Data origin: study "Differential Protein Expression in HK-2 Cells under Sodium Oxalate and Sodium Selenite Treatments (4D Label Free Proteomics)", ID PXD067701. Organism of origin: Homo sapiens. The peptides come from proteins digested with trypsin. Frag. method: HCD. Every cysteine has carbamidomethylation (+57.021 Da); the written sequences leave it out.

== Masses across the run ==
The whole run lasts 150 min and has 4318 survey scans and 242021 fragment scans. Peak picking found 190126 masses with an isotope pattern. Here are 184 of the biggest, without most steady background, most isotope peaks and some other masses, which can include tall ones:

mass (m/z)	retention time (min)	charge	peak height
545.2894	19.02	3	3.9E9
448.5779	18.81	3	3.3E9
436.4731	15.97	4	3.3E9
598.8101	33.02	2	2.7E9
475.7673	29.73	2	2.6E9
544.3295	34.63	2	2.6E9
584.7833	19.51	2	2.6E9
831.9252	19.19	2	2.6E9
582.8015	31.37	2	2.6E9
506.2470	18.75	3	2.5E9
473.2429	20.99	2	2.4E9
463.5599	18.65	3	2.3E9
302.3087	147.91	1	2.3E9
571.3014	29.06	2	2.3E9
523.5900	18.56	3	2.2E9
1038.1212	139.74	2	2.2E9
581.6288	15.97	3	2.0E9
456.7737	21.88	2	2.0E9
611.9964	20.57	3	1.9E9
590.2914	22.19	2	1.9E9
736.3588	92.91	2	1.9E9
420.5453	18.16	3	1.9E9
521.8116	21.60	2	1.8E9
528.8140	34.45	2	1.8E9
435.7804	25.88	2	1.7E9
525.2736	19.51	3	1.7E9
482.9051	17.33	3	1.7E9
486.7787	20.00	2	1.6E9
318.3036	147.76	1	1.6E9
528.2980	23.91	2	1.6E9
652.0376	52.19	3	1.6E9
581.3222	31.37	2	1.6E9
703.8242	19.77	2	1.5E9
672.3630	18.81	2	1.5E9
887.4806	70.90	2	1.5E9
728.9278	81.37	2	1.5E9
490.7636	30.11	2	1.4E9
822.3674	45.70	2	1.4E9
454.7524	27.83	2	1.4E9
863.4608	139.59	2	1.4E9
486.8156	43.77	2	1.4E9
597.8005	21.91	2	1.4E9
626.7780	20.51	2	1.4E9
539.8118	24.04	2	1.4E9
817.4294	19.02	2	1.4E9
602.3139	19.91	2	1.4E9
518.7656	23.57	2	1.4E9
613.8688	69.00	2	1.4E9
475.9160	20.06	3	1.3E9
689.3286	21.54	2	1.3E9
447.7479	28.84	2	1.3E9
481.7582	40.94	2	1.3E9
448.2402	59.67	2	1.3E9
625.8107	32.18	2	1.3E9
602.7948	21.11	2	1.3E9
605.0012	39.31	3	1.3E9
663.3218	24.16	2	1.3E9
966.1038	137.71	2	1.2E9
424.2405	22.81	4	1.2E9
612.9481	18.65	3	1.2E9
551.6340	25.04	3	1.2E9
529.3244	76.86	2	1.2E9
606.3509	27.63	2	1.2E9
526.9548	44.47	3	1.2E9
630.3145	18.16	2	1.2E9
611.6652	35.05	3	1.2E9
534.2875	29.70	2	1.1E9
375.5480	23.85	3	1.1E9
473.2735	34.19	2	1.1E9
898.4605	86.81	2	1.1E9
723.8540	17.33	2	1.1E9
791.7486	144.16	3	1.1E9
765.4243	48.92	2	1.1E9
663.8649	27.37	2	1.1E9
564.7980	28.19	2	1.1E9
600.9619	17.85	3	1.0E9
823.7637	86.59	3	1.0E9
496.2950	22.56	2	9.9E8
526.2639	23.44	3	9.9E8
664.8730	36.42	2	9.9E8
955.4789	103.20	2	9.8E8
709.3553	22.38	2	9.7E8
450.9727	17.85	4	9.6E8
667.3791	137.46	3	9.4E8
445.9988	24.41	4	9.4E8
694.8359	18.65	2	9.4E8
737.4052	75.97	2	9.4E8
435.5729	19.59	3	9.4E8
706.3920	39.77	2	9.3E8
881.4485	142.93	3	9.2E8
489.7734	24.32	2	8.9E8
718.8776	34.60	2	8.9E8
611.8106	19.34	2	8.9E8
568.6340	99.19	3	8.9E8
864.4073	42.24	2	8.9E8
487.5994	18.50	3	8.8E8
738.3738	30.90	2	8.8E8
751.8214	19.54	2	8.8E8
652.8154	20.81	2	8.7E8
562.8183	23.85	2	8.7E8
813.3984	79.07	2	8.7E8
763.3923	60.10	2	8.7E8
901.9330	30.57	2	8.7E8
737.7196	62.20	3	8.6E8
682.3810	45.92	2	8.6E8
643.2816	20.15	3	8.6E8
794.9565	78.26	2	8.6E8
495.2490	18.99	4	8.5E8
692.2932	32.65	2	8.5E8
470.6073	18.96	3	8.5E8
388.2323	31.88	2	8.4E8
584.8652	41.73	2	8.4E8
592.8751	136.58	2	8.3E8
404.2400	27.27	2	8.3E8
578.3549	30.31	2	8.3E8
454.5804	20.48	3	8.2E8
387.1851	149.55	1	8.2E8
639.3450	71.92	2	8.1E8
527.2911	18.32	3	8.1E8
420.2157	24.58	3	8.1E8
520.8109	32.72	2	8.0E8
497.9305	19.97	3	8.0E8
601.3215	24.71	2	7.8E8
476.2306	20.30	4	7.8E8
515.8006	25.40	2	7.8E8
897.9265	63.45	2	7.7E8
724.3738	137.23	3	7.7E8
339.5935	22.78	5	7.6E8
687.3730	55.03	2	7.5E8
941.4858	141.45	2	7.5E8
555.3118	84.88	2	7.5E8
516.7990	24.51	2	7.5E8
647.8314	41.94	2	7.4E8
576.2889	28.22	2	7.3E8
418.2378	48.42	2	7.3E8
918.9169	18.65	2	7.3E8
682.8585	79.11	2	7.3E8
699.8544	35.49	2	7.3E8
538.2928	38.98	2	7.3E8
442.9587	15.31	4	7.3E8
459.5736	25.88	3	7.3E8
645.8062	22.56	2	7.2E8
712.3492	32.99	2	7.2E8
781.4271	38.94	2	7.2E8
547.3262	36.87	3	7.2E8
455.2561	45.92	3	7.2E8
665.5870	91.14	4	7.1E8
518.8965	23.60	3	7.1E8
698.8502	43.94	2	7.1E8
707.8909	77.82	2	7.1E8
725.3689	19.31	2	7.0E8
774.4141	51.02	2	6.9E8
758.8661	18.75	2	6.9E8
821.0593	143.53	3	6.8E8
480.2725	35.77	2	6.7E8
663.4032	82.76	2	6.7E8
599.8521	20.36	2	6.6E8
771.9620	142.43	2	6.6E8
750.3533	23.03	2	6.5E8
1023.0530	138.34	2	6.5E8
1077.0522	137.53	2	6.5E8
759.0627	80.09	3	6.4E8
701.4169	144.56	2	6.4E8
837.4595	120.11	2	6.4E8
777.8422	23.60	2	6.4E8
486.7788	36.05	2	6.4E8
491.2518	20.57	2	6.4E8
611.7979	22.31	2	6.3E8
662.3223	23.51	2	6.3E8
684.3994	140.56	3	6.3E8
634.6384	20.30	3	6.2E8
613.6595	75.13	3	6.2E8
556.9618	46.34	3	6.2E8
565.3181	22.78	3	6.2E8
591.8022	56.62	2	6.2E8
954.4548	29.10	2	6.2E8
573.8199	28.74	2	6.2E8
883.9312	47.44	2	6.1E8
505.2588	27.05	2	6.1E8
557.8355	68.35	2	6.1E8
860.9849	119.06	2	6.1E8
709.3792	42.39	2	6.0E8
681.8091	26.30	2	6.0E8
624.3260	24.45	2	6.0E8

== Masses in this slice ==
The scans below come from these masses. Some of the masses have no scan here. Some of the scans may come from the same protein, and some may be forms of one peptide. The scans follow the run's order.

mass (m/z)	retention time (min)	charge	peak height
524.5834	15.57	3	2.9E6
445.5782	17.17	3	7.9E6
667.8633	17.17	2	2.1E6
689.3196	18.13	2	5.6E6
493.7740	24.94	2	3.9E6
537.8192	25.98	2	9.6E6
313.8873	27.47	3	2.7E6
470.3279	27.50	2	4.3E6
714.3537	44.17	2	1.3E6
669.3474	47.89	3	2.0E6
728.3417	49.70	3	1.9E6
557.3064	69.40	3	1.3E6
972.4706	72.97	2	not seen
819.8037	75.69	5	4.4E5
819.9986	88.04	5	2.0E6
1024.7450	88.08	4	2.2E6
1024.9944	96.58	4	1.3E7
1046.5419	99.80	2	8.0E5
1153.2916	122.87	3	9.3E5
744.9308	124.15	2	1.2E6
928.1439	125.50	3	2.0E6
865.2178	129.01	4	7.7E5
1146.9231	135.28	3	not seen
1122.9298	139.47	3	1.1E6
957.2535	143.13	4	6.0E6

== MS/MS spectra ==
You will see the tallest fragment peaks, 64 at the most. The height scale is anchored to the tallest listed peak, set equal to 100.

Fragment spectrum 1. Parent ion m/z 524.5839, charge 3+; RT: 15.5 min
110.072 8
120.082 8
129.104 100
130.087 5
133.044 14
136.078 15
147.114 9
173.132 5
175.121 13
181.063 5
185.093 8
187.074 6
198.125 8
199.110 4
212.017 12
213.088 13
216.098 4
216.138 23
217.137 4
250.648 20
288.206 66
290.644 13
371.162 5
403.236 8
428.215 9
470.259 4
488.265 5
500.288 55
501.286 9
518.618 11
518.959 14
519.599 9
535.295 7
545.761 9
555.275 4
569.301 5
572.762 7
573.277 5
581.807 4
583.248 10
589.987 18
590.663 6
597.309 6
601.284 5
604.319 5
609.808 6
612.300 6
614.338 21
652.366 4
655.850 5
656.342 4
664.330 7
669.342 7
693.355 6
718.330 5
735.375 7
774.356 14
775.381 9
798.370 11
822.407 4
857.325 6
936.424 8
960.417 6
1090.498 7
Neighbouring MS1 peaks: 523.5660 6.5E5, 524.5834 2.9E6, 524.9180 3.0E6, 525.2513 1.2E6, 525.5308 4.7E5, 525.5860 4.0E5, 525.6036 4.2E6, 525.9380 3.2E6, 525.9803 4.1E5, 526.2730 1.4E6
Top candidate: SKPDPSGECNPDLR
Reliability: very strong, 99%
Source protein: Histone-binding protein RBBP4 (RBBP4, Q09028)
Assigned peaks: {"133.044": "C(cam) immonium", "175.121": "y1", "198.125": "b2-18", "199.110": "b2-17", "216.138": "b2", "250.648": "y4^2", "288.206": "y2", "371.162": "internal PSGE", "403.236": "y3", "428.215": "b4", "500.288": "y4", "572.762": "y10^2", "597.309": "y5-17", "612.300": "b6", "614.338": "y5", "774.356": "y6", "798.370": "b8", "960.417": "y8"}

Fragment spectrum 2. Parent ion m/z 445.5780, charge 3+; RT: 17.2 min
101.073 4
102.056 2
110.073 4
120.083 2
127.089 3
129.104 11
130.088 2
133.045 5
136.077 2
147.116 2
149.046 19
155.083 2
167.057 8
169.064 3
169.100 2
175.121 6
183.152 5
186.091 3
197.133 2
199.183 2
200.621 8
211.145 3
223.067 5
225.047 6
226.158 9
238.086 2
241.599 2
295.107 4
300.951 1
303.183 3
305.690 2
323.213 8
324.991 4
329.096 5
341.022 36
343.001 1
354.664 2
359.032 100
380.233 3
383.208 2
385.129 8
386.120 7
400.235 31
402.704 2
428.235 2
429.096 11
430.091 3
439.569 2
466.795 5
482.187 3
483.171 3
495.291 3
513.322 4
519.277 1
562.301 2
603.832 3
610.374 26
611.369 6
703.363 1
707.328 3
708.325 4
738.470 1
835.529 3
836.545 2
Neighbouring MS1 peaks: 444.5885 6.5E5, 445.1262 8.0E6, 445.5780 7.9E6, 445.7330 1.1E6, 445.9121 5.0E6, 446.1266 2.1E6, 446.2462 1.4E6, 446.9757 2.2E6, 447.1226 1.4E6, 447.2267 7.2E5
Top candidate: QGCGPPKPLPAGR
Reliability: very strong, 99%
Source protein: Glypican-4 (GPC4, O75487)
Assigned peaks: {"101.073": "a1", "133.045": "C(cam) immonium", "169.064": "b2-17", "175.121": "y1", "186.091": "b2", "200.621": "y4^2", "303.183": "y3", "305.690": "y6^2", "323.213": "internal PPK", "329.096": "b3-17", "354.664": "b7-17^2", "380.233": "internal GPPK", "383.208": "y4-17", "385.129": "b4-18", "386.120": "b4-17", "400.235": "y4", "402.704": "b8-18^2", "439.569": "parent-18^3", "466.795": "y9^2", "482.187": "b5-18", "483.171": "b5-17", "513.322": "y5", "603.832": "y12^2", "610.374": "y6", "707.328": "b7-18", "708.325": "b7-17", "738.470": "y7", "835.529": "y8"}

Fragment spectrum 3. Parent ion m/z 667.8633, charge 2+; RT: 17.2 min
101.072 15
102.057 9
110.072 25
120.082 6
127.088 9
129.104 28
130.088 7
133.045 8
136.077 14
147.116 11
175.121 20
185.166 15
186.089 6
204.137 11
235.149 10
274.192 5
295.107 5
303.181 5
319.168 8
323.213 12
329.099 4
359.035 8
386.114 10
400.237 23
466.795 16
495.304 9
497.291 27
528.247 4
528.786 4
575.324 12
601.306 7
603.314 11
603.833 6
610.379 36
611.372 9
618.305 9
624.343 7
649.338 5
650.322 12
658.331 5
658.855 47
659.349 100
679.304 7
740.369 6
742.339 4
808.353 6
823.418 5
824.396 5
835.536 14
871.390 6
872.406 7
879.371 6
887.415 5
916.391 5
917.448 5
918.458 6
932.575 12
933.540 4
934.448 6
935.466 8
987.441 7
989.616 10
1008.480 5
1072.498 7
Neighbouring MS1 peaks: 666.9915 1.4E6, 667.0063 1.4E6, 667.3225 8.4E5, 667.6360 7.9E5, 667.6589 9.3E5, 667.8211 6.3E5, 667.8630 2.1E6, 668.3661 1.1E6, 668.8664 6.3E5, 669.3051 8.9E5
Same neutral mass as scan 2, at another charge and at about the same time. The peaks in common include that scan's b2, y1, y3, y4, y6, y8, y9^2 and y12^2.
Top candidate: QGCGPPKPLPAGR
Reliability: very strong, 99%
Source protein: Glypican-4 (GPC4, O75487)
Assigned peaks: {"101.072": "a1", "133.045": "C(cam) immonium", "175.121": "y1", "186.089": "b2", "303.181": "y3", "323.213": "internal PPK", "329.099": "b3-17", "386.114": "b4-17", "400.237": "y4", "466.795": "y9^2", "495.304": "y10^2", "575.324": "y11^2", "603.833": "y12^2", "610.379": "y6", "658.855": "parent-18^2", "659.349": "parent-17^2", "835.536": "y8", "918.458": "b9-17", "932.575": "y9", "935.466": "b9", "989.616": "y10"}

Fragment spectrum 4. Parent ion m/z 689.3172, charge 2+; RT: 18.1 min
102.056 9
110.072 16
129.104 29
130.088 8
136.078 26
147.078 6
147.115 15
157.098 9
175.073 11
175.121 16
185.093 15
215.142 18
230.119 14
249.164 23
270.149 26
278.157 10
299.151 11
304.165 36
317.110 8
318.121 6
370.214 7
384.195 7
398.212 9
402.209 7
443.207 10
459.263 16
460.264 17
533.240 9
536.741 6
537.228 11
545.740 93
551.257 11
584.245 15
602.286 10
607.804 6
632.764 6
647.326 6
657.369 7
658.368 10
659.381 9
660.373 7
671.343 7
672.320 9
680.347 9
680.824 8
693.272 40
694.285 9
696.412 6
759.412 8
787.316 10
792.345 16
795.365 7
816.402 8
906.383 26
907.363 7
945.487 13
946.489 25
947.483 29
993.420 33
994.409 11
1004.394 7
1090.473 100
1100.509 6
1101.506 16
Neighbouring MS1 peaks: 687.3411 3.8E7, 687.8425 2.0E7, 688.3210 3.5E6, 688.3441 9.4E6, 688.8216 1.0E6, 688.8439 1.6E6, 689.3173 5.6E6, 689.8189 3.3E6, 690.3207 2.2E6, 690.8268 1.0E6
Top candidate: SSLPSNVCNDER
Reliability: very strong, 99%
Source protein: Glypican-4 (GPC4, O75487)
Assigned peaks: {"102.056": "E immonium", "147.078": "a2", "157.098": "internal PS-28", "175.073": "b2", "175.121": "y1", "185.093": "internal PS", "270.149": "b3-18", "304.165": "y2", "533.240": "y4", "536.741": "y9-18^2", "537.228": "y9-17^2", "545.740": "y9^2", "602.286": "y10^2", "693.272": "y5", "792.345": "y6", "906.383": "y7", "993.420": "y8", "1090.473": "y9"}

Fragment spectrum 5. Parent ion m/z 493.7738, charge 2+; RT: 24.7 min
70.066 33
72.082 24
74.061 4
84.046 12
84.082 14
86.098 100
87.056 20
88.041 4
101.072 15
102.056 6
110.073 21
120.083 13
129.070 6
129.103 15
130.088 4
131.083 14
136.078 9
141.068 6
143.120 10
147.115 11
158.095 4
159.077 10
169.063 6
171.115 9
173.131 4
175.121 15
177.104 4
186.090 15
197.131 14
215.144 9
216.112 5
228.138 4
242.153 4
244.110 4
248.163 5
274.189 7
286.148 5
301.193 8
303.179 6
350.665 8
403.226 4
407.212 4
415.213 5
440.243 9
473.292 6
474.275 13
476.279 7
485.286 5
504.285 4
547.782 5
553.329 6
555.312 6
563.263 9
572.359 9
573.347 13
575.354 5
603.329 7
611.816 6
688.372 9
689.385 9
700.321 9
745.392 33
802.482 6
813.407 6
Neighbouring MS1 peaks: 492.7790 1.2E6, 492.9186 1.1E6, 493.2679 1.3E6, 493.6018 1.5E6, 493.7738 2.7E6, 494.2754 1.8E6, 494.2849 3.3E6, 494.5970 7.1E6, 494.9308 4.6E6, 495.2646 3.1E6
Top candidate: AGLGDVAEVR
Reliability: very strong, 99%
Source protein: Glycogen phosphorylase, brain form (PYGB, P11216)
Assigned peaks: {"72.082": "V immonium", "84.046": "E-18 immonium", "86.098": "L/I immonium", "88.041": "D immonium", "101.072": "a2", "102.056": "E immonium", "129.070": "b2", "158.095": "y1-17", "175.121": "y1", "228.138": "internal GLG", "242.153": "b3", "274.189": "y2", "474.275": "y4", "573.347": "y5", "688.372": "y6", "745.392": "y7"}

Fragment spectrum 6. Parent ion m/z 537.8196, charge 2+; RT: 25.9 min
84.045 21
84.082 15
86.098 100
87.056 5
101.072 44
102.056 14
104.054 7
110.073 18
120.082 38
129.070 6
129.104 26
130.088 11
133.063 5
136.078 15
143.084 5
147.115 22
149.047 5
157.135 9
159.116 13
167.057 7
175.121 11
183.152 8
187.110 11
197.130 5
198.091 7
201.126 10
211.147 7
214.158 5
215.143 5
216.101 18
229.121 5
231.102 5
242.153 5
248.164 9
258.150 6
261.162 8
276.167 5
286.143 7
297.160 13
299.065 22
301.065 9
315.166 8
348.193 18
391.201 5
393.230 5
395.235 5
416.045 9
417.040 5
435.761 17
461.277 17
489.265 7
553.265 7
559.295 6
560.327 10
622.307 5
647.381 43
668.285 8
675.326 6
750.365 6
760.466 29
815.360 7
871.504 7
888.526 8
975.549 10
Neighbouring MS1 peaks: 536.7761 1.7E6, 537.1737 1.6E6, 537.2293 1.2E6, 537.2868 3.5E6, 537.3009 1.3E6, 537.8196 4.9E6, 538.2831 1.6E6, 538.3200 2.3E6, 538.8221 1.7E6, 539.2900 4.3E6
Top candidate: VSQISVLSGGK
Reliability: very strong, 99%
Source protein: Actin-related protein 2/3 complex subunit 1B (ARPC1B, O15143)
Assigned peaks: {"84.045": "Q-17 immonium", "84.082": "K-17 immonium", "86.098": "L/I immonium", "101.072": "Q immonium", "129.104": "y1-18", "130.088": "y1-17", "147.115": "y1", "159.116": "a2", "187.110": "b2", "258.150": "internal LSG", "261.162": "y3", "297.160": "b3-18", "315.166": "b3", "348.193": "y4", "435.761": "y9-18^2", "461.277": "y5", "647.381": "y7", "760.466": "y8", "871.504": "b9", "888.526": "y9"}

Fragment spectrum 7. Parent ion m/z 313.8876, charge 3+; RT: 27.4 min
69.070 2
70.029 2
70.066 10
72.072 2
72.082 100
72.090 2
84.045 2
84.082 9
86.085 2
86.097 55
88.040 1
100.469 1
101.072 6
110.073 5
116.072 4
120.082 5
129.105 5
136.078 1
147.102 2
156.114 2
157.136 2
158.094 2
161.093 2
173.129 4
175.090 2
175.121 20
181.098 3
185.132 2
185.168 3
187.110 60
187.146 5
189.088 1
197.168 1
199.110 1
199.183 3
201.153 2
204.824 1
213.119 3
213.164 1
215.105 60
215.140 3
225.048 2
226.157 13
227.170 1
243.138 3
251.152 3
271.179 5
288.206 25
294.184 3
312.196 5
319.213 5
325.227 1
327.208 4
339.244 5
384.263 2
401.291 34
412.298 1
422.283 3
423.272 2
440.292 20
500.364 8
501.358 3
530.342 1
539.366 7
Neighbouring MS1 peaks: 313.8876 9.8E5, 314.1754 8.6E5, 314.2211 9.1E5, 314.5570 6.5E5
Top candidate: KPTLVILR
Reliability: very strong, 99%
Source protein: Actin-related protein 2/3 complex subunit 1B (ARPC1B, O15143) (or a close relative)
Assigned peaks: {"70.066": "P immonium", "72.082": "V immonium", "84.082": "K-17 immonium", "86.097": "L/I immonium", "158.094": "y1-17", "175.121": "y1", "181.098": "internal PT-18", "185.168": "internal LV-28", "187.146": "internal TL-28", "199.110": "internal PT", "201.153": "y3^2", "213.164": "internal LV", "215.140": "internal TL", "226.157": "b2", "271.179": "y2-17", "288.206": "y2", "294.184": "internal PTL-18", "312.196": "internal PTL", "327.208": "b3", "384.263": "y3-17", "401.291": "y3", "412.298": "a4", "422.283": "b4-18", "423.272": "b4-17", "440.292": "b4", "500.364": "y4", "539.366": "b5"}

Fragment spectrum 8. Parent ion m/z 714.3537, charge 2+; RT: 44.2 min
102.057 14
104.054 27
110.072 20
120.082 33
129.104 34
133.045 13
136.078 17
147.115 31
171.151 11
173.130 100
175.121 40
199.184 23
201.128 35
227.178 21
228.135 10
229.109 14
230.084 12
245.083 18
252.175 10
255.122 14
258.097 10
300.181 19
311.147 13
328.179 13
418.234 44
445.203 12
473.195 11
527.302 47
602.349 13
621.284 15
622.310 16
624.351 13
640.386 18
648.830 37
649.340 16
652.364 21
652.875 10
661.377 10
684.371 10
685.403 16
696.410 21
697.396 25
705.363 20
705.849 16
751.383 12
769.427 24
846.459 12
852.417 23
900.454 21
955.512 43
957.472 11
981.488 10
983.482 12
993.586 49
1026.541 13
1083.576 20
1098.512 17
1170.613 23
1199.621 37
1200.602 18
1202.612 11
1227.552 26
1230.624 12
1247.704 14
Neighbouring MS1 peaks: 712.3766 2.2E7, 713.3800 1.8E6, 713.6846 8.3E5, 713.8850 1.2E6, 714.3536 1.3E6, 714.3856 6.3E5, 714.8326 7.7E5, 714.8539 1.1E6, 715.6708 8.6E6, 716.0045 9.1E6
Top candidate: CPSGAWELPGTPR
Reliability: very strong, 99%
Source protein: General transcription factor 3C polypeptide 2 (GTF3C2, Q8WUA4)
Assigned peaks: {"102.057": "E immonium", "133.045": "a1", "175.121": "y1", "258.097": "b2", "473.195": "b5", "527.302": "y5", "640.386": "y6", "705.849": "parent-17^2", "769.427": "y7", "955.512": "y8", "1026.541": "y9", "1083.576": "y10", "1170.613": "y11"}

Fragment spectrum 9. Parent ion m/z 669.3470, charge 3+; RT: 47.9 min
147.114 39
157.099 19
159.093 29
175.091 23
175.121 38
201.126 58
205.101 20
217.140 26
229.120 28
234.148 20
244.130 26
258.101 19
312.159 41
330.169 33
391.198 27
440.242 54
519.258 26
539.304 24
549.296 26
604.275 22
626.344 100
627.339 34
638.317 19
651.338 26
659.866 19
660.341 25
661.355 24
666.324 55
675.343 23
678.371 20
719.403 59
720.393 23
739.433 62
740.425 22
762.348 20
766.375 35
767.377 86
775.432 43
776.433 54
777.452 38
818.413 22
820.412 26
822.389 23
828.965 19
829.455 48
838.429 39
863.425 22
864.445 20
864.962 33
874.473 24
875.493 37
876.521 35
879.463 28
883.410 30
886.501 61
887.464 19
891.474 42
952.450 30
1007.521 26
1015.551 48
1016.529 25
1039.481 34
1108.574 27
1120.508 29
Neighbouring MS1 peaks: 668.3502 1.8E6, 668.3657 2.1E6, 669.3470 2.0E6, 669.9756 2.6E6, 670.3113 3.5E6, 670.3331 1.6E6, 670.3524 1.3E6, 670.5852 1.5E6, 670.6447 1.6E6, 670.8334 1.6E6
Top candidate: LKEDTEFQEFLSVHQR
Reliability: very strong, 99%
Source protein: Probable RNA-binding protein 19 (RBM19, Q9Y4C8)
Assigned peaks: {"175.121": "y1", "440.242": "y3", "626.344": "y5", "739.433": "y6", "863.425": "b7", "886.501": "y7", "1015.551": "y8"}

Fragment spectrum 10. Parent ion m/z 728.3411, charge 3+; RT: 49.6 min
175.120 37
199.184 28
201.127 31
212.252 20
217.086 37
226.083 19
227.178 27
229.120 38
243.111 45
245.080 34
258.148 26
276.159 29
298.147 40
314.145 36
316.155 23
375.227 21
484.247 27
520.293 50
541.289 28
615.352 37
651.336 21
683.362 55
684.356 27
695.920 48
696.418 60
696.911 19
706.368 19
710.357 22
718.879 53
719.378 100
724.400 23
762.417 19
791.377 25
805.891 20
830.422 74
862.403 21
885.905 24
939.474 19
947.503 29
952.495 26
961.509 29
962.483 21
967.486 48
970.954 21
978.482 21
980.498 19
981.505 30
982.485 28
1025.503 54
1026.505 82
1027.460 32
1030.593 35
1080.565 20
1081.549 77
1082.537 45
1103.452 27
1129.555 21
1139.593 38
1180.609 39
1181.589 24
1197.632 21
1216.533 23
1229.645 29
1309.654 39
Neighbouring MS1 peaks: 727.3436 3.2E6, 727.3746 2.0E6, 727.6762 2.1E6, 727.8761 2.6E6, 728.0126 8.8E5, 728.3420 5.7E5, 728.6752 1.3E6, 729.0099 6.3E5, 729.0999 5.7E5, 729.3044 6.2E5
Top candidate: NQAVCHDYDIHFYPTFR
Reliability: very strong, 99%
Source protein: Sulfhydryl oxidase 2 (QSOX2, Q6ZRP7)
Assigned peaks: {"175.120": "y1", "226.083": "b2-17", "243.111": "b2", "314.145": "b3", "484.247": "y7^2", "520.293": "y4", "683.362": "y5", "805.891": "y12^2", "830.422": "y6", "885.905": "y13^2", "967.486": "y7", "970.954": "y15^2", "1080.565": "y8", "1216.533": "b10"}

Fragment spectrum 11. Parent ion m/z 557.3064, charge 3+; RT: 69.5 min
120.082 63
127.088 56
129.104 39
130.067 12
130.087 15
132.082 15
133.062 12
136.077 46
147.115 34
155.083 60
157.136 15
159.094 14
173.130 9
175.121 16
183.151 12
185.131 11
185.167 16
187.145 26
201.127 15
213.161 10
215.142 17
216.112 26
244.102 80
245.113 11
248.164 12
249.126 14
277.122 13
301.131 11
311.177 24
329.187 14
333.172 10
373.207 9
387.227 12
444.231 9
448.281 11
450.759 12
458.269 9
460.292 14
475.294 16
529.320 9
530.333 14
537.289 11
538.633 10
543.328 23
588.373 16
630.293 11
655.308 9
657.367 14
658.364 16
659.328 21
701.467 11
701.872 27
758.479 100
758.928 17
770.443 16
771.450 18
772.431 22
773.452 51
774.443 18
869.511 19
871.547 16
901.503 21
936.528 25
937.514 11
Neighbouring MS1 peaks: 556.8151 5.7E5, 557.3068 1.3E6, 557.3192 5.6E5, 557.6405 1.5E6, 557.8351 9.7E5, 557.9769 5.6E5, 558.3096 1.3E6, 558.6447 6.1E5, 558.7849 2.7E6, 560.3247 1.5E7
Top candidate: GPLSELHYPIDSLTK
Reliability: very strong, 99%
Source protein: Probable RNA-binding protein 19 (RBM19, Q9Y4C8)
Assigned peaks: {"127.088": "a2", "129.104": "y1-18", "130.087": "y1-17", "136.077": "Y immonium", "147.115": "y1", "155.083": "b2", "248.164": "y2", "387.227": "y7^2", "448.281": "y4", "537.289": "y9^2", "658.364": "y11^2", "701.872": "y12^2", "773.452": "y7"}

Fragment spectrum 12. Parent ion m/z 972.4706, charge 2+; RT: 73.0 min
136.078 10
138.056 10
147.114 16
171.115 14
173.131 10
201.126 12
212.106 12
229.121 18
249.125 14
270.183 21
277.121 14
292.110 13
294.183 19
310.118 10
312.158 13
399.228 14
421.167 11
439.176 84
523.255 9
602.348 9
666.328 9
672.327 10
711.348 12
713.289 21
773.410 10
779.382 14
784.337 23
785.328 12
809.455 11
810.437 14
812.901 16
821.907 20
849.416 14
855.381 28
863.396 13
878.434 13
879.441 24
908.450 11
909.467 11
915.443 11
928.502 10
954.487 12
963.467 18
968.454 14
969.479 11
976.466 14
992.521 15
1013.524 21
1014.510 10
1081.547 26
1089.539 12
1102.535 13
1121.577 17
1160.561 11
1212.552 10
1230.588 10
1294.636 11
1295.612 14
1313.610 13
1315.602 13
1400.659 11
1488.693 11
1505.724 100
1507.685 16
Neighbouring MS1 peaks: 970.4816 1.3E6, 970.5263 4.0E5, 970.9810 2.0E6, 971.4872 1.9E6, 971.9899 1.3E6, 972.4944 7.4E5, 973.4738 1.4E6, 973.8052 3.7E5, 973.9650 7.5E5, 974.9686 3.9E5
Top candidate: DWHPNNVLLAAGSCDFK
Reliability: very strong, 99%
Source protein: Actin-related protein 2/3 complex subunit 1B (ARPC1B, O15143) (or a close relative)
Assigned peaks: {"147.114": "y1", "212.106": "internal PN", "294.183": "y2", "421.167": "b3-18", "439.176": "b3", "713.289": "y6", "784.337": "y7", "812.901": "y15-18^2", "821.907": "y15^2", "855.381": "y8", "863.396": "b7", "963.467": "parent-18^2", "968.454": "y9", "976.466": "b8", "1081.547": "y10", "1089.539": "b9", "1294.636": "y12", "1488.693": "y14-17", "1505.724": "y14"}

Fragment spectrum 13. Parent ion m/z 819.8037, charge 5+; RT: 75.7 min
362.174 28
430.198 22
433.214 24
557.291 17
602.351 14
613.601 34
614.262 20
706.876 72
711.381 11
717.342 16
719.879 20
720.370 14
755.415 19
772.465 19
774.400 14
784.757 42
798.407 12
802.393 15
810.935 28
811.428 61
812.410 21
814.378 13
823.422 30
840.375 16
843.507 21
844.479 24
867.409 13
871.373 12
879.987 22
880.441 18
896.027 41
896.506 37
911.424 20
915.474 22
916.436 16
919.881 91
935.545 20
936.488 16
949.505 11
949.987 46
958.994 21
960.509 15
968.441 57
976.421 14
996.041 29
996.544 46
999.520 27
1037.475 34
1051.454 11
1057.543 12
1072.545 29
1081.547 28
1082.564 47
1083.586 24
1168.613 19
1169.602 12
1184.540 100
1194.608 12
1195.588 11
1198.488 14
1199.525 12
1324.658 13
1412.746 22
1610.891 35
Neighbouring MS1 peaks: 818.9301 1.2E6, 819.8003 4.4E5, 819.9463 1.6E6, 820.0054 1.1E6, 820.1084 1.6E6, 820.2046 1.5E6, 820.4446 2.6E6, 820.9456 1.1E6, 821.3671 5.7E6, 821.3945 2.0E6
Top candidate: LVLGTHTSDEQN(+0.98)HLVIASVQLPNDDAQFDASHYDSEK
Reliability: weak, 45%
Not ruled out: LVLGTHTSDEQ(+0.98)NHLVIASVQLPNDDAQFDASHYDSEK [very weak, 10%]; another sequence or form [weak, 45%]
Positional isomers that this scan does not fully resolve.
Source protein: Histone-binding protein RBBP4 (RBBP4, Q09028), if the peptide is right
Assigned peaks for the leading candidate: {"717.342": "b13^2", "823.422": "b15^2", "915.474": "b17^2", "919.881": "y16^2", "949.987": "b18-18^2", "958.994": "b18^2", "976.421": "y17^2", "999.520": "b19-18^2", "1072.545": "b20^2", "1168.613": "b22-18^2", "1198.488": "y10"}

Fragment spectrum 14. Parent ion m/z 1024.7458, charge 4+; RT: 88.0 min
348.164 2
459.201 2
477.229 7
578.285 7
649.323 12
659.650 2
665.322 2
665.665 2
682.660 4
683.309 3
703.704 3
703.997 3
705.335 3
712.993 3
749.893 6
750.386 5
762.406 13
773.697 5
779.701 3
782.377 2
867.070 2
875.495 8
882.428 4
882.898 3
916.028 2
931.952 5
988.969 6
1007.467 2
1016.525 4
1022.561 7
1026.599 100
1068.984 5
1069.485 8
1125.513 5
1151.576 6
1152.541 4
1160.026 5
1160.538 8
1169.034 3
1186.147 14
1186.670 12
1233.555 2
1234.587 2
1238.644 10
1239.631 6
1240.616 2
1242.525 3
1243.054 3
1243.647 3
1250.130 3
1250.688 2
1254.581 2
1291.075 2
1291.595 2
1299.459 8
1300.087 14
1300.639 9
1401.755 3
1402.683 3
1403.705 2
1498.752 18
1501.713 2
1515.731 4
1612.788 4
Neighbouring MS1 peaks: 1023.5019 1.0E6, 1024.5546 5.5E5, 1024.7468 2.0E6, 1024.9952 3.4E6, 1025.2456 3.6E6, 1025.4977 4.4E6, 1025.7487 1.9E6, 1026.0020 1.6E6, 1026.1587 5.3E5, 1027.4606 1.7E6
Top candidate: SNNTSKPSHSVDAHTAEVNCLSFNPYSEFILATGSADK
Reliability: strong, 90%
Source protein: Histone-binding protein RBBP4 (RBBP4, Q09028)
Assigned peaks: {"477.229": "y5", "578.285": "y6", "649.323": "y7", "659.650": "b19^3", "712.993": "b20^3", "749.893": "y14^2", "762.406": "y8", "779.701": "b22^3", "782.377": "b15^2", "875.495": "y9", "882.428": "b17^2", "931.952": "b18^2", "988.969": "b19^2", "1022.561": "y10", "1068.984": "b20^2", "1069.485": "b20^2 isotope", "1125.513": "b21^2", "1160.026": "b22-18^2", "1160.538": "b22-17^2", "1169.034": "b22^2", "1233.555": "b23-18^2", "1238.644": "y12", "1254.581": "b12", "1291.075": "b24-17^2", "1498.752": "y14", "1612.788": "y15"}

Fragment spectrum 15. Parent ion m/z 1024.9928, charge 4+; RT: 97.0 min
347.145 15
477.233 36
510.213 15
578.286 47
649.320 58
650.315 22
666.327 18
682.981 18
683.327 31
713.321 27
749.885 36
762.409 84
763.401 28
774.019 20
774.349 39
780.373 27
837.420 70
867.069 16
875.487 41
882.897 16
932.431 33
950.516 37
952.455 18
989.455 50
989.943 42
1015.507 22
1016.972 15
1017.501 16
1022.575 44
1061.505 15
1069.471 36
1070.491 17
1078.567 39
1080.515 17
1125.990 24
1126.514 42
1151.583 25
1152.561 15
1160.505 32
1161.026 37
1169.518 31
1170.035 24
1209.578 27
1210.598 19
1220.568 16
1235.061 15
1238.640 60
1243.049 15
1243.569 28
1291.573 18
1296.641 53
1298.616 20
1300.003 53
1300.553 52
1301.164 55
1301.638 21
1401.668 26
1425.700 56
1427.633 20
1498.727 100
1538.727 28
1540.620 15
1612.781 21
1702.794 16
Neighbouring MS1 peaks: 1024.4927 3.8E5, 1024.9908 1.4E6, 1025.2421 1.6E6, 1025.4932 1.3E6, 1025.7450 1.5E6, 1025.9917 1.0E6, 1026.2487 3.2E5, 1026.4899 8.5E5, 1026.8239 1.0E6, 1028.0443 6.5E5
Top candidate: SNN(+0.98)TSKPSHSVDAHTAEVNCLSFNPYSEFILATGSADK
Reliability: weak, 40%
Not ruled out: SN(+0.98)NTSKPSHSVDAHTAEVNCLSFNPYSEFILATGSADK [weak, 40%]; another sequence or form [very weak, 20%]
Positional isomers that this scan does not fully resolve.
Source protein: Histone-binding protein RBBP4 (RBBP4, Q09028), if the peptide is right
Assigned peaks for the leading candidate: {"477.233": "y5", "578.286": "y6", "649.320": "y7", "713.321": "b20^3", "749.885": "y14^2", "762.409": "y8", "774.349": "b15-17^2", "867.069": "b24^3", "875.487": "y9", "882.897": "b17^2", "932.431": "b18^2", "989.455": "b19^2", "1069.471": "b20^2", "1125.990": "b21^2", "1151.583": "y11", "1160.505": "b22-18^2", "1161.026": "b22-17^2", "1169.518": "b22^2", "1238.640": "y12", "1243.049": "b23^2", "1291.573": "b24-17^2", "1401.668": "y13", "1498.727": "y14", "1612.781": "y15"}

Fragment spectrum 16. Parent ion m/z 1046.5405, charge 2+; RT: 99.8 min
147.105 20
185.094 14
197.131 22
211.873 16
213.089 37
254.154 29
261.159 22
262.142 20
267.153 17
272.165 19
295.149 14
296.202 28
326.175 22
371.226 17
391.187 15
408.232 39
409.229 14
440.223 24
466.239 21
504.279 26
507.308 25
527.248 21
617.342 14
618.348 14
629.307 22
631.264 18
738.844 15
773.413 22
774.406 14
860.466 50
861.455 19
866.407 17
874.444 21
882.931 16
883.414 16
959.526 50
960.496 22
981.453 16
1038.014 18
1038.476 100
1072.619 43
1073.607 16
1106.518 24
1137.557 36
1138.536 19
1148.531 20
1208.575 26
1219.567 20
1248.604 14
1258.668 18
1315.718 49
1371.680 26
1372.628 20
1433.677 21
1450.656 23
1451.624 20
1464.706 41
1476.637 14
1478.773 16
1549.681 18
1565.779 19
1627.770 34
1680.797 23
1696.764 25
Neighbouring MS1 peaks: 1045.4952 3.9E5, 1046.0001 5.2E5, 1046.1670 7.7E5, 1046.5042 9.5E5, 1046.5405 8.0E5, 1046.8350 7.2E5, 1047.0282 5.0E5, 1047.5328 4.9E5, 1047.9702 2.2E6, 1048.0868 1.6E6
Top candidate: SPNLDSYGWLVSGGQSGLVR
Reliability: very strong, 99%
Source protein: General transcription factor 3C polypeptide 2 (GTF3C2, Q8WUA4)
Assigned peaks: {"185.094": "b2", "527.248": "b5", "773.413": "y8", "774.406": "y15-18^2", "860.466": "y9", "959.526": "y10", "1038.014": "parent-17^2", "1072.619": "y11", "1258.668": "y12", "1315.718": "y13", "1433.677": "b14", "1478.773": "y14", "1565.779": "y15"}

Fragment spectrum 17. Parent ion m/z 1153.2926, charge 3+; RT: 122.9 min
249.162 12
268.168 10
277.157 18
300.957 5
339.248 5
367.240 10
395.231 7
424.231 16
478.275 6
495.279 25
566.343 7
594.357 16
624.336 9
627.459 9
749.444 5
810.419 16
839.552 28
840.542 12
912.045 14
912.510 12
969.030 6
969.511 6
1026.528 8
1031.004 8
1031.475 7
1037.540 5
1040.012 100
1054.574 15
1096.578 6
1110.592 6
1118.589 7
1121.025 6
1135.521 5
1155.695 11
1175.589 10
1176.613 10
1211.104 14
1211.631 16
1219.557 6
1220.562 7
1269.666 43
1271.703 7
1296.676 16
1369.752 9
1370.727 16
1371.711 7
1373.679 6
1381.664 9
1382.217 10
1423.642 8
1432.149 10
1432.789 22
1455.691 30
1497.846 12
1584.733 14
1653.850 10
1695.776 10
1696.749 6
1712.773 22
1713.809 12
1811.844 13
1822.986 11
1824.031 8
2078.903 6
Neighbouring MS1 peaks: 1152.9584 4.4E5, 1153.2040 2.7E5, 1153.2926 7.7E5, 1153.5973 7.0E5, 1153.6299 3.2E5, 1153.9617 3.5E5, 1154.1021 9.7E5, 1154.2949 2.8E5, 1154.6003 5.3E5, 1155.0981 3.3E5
Top candidate: YLFAVTGNGLAN(+0.98)QGNNPEVQVDTSKPDILILR
Reliability: moderate, 70%
Not ruled out: YLFAVTGN(+0.98)GLANQGNNPEVQVDTSKPDILILR [very weak, 5%]; another sequence or form [very weak, 25%]
Positional isomers that this scan does not fully resolve.
Source protein: Glypican-4 (GPC4, O75487), if the peptide is right
Assigned peaks for the leading candidate: {"249.162": "a2", "277.157": "b2", "424.231": "b3", "627.459": "y5", "749.444": "y13^2", "969.030": "y17^2", "1054.574": "y19^2", "1118.589": "y20^2", "1155.695": "y10", "1211.631": "y22^2", "1296.676": "y24^2", "1373.679": "y26-17^2", "1382.217": "y26^2", "1497.846": "y13"}

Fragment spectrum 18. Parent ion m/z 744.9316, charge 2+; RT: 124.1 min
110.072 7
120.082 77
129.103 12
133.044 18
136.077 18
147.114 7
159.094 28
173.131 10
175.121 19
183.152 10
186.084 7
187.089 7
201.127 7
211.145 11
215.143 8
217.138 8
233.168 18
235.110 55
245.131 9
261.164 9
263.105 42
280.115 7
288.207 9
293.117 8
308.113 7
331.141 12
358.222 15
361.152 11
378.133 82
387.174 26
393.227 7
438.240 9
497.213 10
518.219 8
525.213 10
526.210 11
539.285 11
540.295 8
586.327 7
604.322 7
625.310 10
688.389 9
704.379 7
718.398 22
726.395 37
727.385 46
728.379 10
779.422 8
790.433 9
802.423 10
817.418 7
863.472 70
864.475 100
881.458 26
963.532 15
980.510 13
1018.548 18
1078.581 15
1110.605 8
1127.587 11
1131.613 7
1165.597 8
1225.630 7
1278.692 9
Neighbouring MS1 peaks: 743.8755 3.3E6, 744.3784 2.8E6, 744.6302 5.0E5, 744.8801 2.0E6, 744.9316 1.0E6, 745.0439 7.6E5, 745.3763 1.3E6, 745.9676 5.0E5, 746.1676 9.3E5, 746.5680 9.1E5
Top candidate: LPFIDISVAVATDK
Reliability: strong, 85%
Not ruled out: another sequence or form [very weak, 15%]
Source protein: Pyruvate dehydrogenase protein X component, mitochondrial (PDHX, O00330)
Assigned peaks: {"120.082": "F immonium", "129.103": "y1-18", "147.114": "y1", "183.152": "a2", "211.145": "b2", "358.222": "b3", "586.327": "b5", "604.322": "y6", "688.389": "y13^2", "790.433": "y8", "1018.548": "y10", "1131.613": "y11", "1278.692": "y12"}

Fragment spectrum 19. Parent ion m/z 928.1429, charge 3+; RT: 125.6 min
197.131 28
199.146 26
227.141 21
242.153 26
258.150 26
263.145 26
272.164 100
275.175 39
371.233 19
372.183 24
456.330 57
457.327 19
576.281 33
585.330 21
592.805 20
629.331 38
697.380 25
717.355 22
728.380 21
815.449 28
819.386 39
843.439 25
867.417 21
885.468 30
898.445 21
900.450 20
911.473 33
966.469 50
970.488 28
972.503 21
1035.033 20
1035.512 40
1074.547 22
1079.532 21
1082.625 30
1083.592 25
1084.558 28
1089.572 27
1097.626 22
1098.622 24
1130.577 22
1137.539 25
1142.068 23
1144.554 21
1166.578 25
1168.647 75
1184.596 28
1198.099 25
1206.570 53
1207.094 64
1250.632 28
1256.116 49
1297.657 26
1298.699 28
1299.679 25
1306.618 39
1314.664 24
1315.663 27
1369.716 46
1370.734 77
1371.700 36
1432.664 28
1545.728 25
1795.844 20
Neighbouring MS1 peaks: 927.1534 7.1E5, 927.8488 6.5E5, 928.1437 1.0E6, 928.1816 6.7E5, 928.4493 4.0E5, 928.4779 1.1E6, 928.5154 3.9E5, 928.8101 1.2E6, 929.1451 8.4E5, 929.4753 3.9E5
Top candidate: TAVVEDVSWHLLHESLFGSVADDQK
Reliability: very strong, 99%
Source protein: Histone-binding protein RBBP4 (RBBP4, Q09028)
Assigned peaks: {"258.150": "y2-17", "272.164": "b3", "275.175": "y2", "371.233": "b4", "372.183": "y3-18", "819.386": "y8", "898.445": "y16^2", "966.469": "y9", "1035.033": "y18^2", "1079.532": "y10", "1084.558": "y19^2", "1130.577": "b21-18^2", "1142.068": "y20^2", "1166.578": "y11", "1206.570": "y21^2", "1256.116": "y22^2", "1432.664": "y13", "1545.728": "y14"}

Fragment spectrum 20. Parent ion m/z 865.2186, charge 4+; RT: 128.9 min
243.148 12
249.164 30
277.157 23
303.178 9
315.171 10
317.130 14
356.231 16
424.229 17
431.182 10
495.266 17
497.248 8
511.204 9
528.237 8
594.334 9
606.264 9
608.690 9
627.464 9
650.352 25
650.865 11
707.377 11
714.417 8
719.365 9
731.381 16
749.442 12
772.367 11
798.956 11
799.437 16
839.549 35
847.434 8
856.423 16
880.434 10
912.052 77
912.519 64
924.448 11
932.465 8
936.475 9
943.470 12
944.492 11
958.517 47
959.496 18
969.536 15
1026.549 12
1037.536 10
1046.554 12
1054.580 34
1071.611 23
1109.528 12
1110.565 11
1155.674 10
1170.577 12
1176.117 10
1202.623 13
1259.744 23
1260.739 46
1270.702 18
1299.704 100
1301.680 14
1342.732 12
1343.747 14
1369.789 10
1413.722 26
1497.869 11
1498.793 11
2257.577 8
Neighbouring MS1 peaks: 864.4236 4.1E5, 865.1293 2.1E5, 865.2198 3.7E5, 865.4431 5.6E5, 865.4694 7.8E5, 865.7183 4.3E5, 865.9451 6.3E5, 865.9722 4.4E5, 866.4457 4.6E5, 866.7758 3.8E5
Top candidate: YLFAVTGN(+0.98)GLANQGNNPEVQVDTSKPDILILR
Reliability: moderate, 70%
Not ruled out: another sequence or form [very weak, 30%]
Source protein: Glypican-4 (GPC4, O75487), if the peptide is right
Assigned peaks: {"249.164": "a2", "277.157": "b2", "424.229": "b3", "495.266": "b4", "594.334": "b5", "627.464": "y5", "749.442": "y13^2", "798.956": "y14^2", "839.549": "y7", "924.448": "b9", "1037.536": "b10", "1054.580": "y19^2", "1202.623": "y22-17^2", "1369.789": "y12", "1497.869": "y13"}

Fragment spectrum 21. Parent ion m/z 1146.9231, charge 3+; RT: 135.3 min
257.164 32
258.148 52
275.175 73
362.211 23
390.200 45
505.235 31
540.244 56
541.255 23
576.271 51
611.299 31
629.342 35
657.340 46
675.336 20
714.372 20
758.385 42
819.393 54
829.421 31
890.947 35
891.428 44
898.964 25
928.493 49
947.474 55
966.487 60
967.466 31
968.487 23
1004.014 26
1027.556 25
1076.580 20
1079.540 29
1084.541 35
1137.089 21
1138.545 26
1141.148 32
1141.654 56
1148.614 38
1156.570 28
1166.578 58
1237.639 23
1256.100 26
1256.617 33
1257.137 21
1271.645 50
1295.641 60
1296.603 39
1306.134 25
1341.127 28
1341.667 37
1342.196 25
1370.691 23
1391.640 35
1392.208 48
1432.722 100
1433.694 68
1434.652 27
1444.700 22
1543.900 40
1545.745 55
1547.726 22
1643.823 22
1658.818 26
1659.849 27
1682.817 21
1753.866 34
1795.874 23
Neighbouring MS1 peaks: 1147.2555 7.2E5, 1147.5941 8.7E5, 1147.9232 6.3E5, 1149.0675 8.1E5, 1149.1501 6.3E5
Against scan 19, this peptide measures about 656.34 Da heavier. Shared peaks include that scan's y2, y8, y10, y11, y14, y19^2 and y22^2. Shifted by that mass: scan 19's b3 to 928.493 (b9 here), b4 to 1027.556 (b10 here).
Top candidate: TIFTGHTAVVEDVSWHLLHESLFGSVADDQK
Reliability: very strong, 99%
Source protein: Histone-binding protein RBBP4 (RBBP4, Q09028)
Assigned peaks: {"257.164": "y2-18", "258.148": "y2-17", "275.175": "y2", "362.211": "b3", "390.200": "y3", "505.235": "y4", "576.271": "y5", "629.342": "a6", "657.340": "b6", "675.336": "y6", "758.385": "b7", "819.393": "y8", "829.421": "b8", "890.947": "b16^2", "928.493": "b9", "947.474": "b17^2", "1004.014": "b18^2", "1027.556": "b10", "1079.540": "y10", "1084.541": "y19^2", "1137.089": "b20^2", "1166.578": "y11", "1256.100": "y22^2", "1271.645": "b12", "1370.691": "b13", "1545.745": "y14", "1643.823": "b15", "1658.818": "y15", "1795.874": "y16"}

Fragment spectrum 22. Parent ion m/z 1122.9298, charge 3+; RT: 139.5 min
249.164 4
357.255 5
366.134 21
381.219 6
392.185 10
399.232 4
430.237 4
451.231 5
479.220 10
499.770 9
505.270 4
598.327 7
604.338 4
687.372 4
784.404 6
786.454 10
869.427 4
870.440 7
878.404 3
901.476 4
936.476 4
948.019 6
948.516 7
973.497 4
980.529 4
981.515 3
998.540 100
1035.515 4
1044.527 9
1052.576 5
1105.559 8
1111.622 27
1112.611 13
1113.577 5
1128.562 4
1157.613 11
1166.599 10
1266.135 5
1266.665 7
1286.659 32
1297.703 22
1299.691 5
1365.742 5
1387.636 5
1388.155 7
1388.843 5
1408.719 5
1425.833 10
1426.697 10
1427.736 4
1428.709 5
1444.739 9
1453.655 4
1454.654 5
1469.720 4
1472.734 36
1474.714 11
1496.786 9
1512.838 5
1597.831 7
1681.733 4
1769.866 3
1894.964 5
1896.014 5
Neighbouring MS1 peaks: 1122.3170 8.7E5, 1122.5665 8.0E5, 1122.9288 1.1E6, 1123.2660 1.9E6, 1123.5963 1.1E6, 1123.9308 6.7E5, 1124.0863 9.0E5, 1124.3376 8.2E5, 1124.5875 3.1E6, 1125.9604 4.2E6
Top candidate: LYDLVMTHALEWPSLTAQWLPDVTRPEGK
Reliability: very strong, 99%
Source protein: Histone-binding protein RBBP4 (RBBP4, Q09028)
Assigned peaks: {"249.164": "a2", "392.185": "b3", "430.237": "y4", "451.231": "internal HALE", "499.770": "y9^2", "505.270": "b4", "598.327": "internal PSLTAQ", "604.338": "b5", "687.372": "y6", "786.454": "y7", "901.476": "y8", "948.019": "y17^2", "948.516": "y17^2 isotope", "973.497": "b8", "980.529": "y9-18", "981.515": "y9-17", "998.540": "y9", "1035.515": "b18^2", "1044.527": "b9", "1105.559": "y19^2", "1111.622": "y10", "1128.562": "b19^2", "1157.613": "b10", "1266.135": "y22^2", "1286.659": "b11", "1297.703": "y11", "1408.719": "y12-17", "1444.739": "a12", "1472.734": "b12", "1496.786": "y13", "1597.831": "y14", "1769.866": "b15"}

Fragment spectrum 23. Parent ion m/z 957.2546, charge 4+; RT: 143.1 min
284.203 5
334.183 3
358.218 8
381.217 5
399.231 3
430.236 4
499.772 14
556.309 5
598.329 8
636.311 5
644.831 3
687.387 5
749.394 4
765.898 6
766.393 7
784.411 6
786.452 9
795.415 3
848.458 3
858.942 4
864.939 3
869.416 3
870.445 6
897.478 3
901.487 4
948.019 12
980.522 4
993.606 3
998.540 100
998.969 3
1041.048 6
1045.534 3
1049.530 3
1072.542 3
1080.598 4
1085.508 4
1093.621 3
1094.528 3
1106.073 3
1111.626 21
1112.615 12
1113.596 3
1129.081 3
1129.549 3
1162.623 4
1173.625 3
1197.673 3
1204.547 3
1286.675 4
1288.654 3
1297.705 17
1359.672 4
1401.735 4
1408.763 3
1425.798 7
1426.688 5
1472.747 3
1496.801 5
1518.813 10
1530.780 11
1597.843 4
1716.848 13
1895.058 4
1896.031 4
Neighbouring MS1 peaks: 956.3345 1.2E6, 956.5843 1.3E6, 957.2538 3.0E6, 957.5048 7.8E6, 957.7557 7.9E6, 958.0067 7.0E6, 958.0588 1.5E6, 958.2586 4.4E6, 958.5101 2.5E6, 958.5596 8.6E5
Against scan 22, this peptide measures about 459.22 Da heavier. The peaks in common include that scan's y8, y9, y9^2, y10, y11, y13, y14 and y17^2.
Top candidate: NTPFLYDLVMTHALEWPSLTAQWLPDVTRPEGK
Reliability: strong, 90%
Source protein: Histone-binding protein RBBP4 (RBBP4, Q09028)
Assigned peaks: {"358.218": "internal PFL", "399.231": "internal PSLT", "430.236": "y4", "499.772": "y9^2", "556.309": "y10^2", "598.329": "internal PSLTAQ", "636.311": "internal PFLYD", "687.387": "y6", "749.394": "internal PFLYDL", "786.452": "y7", "864.939": "b15-17^2", "901.487": "y8", "948.019": "y17^2", "980.522": "y9-18", "998.540": "y9", "1041.048": "y18^2", "1045.534": "b9-18", "1049.530": "b18-18^2", "1093.621": "y10-18", "1106.073": "b19-18^2", "1111.626": "y10", "1297.705": "y11", "1496.801": "y13", "1597.843": "y14"}

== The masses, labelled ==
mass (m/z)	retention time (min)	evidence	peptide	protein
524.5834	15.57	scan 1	SKPDPSGECNPDLR	RBBP4
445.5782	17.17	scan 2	QGCGPPKPLPAGR	GPC4
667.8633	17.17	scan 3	QGCGPPKPLPAGR	GPC4
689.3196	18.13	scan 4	SSLPSNVCNDER	GPC4
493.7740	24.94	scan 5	AGLGDVAEVR	PYGB
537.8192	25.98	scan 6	VSQISVLSGGK	ARPC1B
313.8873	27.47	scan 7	KPTLVILR	ARPC1B (or a close relative)
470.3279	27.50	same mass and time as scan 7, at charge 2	KPTLVILR	ARPC1B (or a close relative)
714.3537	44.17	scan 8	CPSGAWELPGTPR	GTF3C2
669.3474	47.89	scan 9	LKEDTEFQEFLSVHQR	RBM19
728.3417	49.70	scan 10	NQAVCHDYDIHFYPTFR	QSOX2
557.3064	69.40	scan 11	GPLSELHYPIDSLTK	RBM19
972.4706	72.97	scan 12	DWHPNNVLLAAGSCDFK	ARPC1B (or a close relative)
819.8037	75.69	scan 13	LVLGTHTSDEQN(+0.98)HLVIASVQLPNDDAQFDASHYDSEK (only a guess)	RBBP4, if the peptide is right
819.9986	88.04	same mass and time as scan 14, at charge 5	SNNTSKPSHSVDAHTAEVNCLSFNPYSEFILATGSADK	RBBP4
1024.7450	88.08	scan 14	SNNTSKPSHSVDAHTAEVNCLSFNPYSEFILATGSADK	RBBP4
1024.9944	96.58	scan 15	SNN(+0.98)TSKPSHSVDAHTAEVNCLSFNPYSEFILATGSADK (only a guess)	RBBP4, if the peptide is right
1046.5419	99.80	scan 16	SPNLDSYGWLVSGGQSGLVR	GTF3C2
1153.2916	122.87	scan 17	YLFAVTGNGLAN(+0.98)QGNNPEVQVDTSKPDILILR (uncertain)	GPC4, if the peptide is right
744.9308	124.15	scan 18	LPFIDISVAVATDK	PDHX
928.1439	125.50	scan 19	TAVVEDVSWHLLHESLFGSVADDQK	RBBP4
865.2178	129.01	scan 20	YLFAVTGN(+0.98)GLANQGNNPEVQVDTSKPDILILR (uncertain)	GPC4, if the peptide is right
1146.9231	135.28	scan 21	TIFTGHTAVVEDVSWHLLHESLFGSVADDQK	RBBP4
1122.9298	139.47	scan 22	LYDLVMTHALEWPSLTAQWLPDVTRPEGK	RBBP4
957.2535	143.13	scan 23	NTPFLYDLVMTHALEWPSLTAQWLPDVTRPEGK	RBBP4

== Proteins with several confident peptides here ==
- Scans 1, 14, 19, 21, 22 and 23: 6 peptides of Histone-binding protein RBBP4 (RBBP4, Q09028). These scans cover residues 27-59, 159-172, 221-251 and 259-296 of its 425 residues. Scans 13 and 15 may belong here too.
- Scans 2, 3 and 4: 2 peptides of Glypican-4 (GPC4, O75487). These scans cover residues 339-351 and 401-412 of its 556 residues. Scans 17 and 20 may belong here too.
- Scans 6, 7 and 12: 3 peptides of Actin-related protein 2/3 complex subunit 1B (ARPC1B, O15143). These scans cover residues 87-94, 149-165 and 329-339 of its 372 residues. 2 of the peptides could also come from a close relative.
- Scans 8 and 16: 2 peptides of General transcription factor 3C polypeptide 2 (GTF3C2, Q8WUA4). These scans cover residues 476-488 and 843-862 of its 911 residues.
- Scans 9 and 11: 2 peptides of Probable RNA-binding protein 19 (RBM19, Q9Y4C8). These scans cover residues 127-142 and 426-440 of its 960 residues.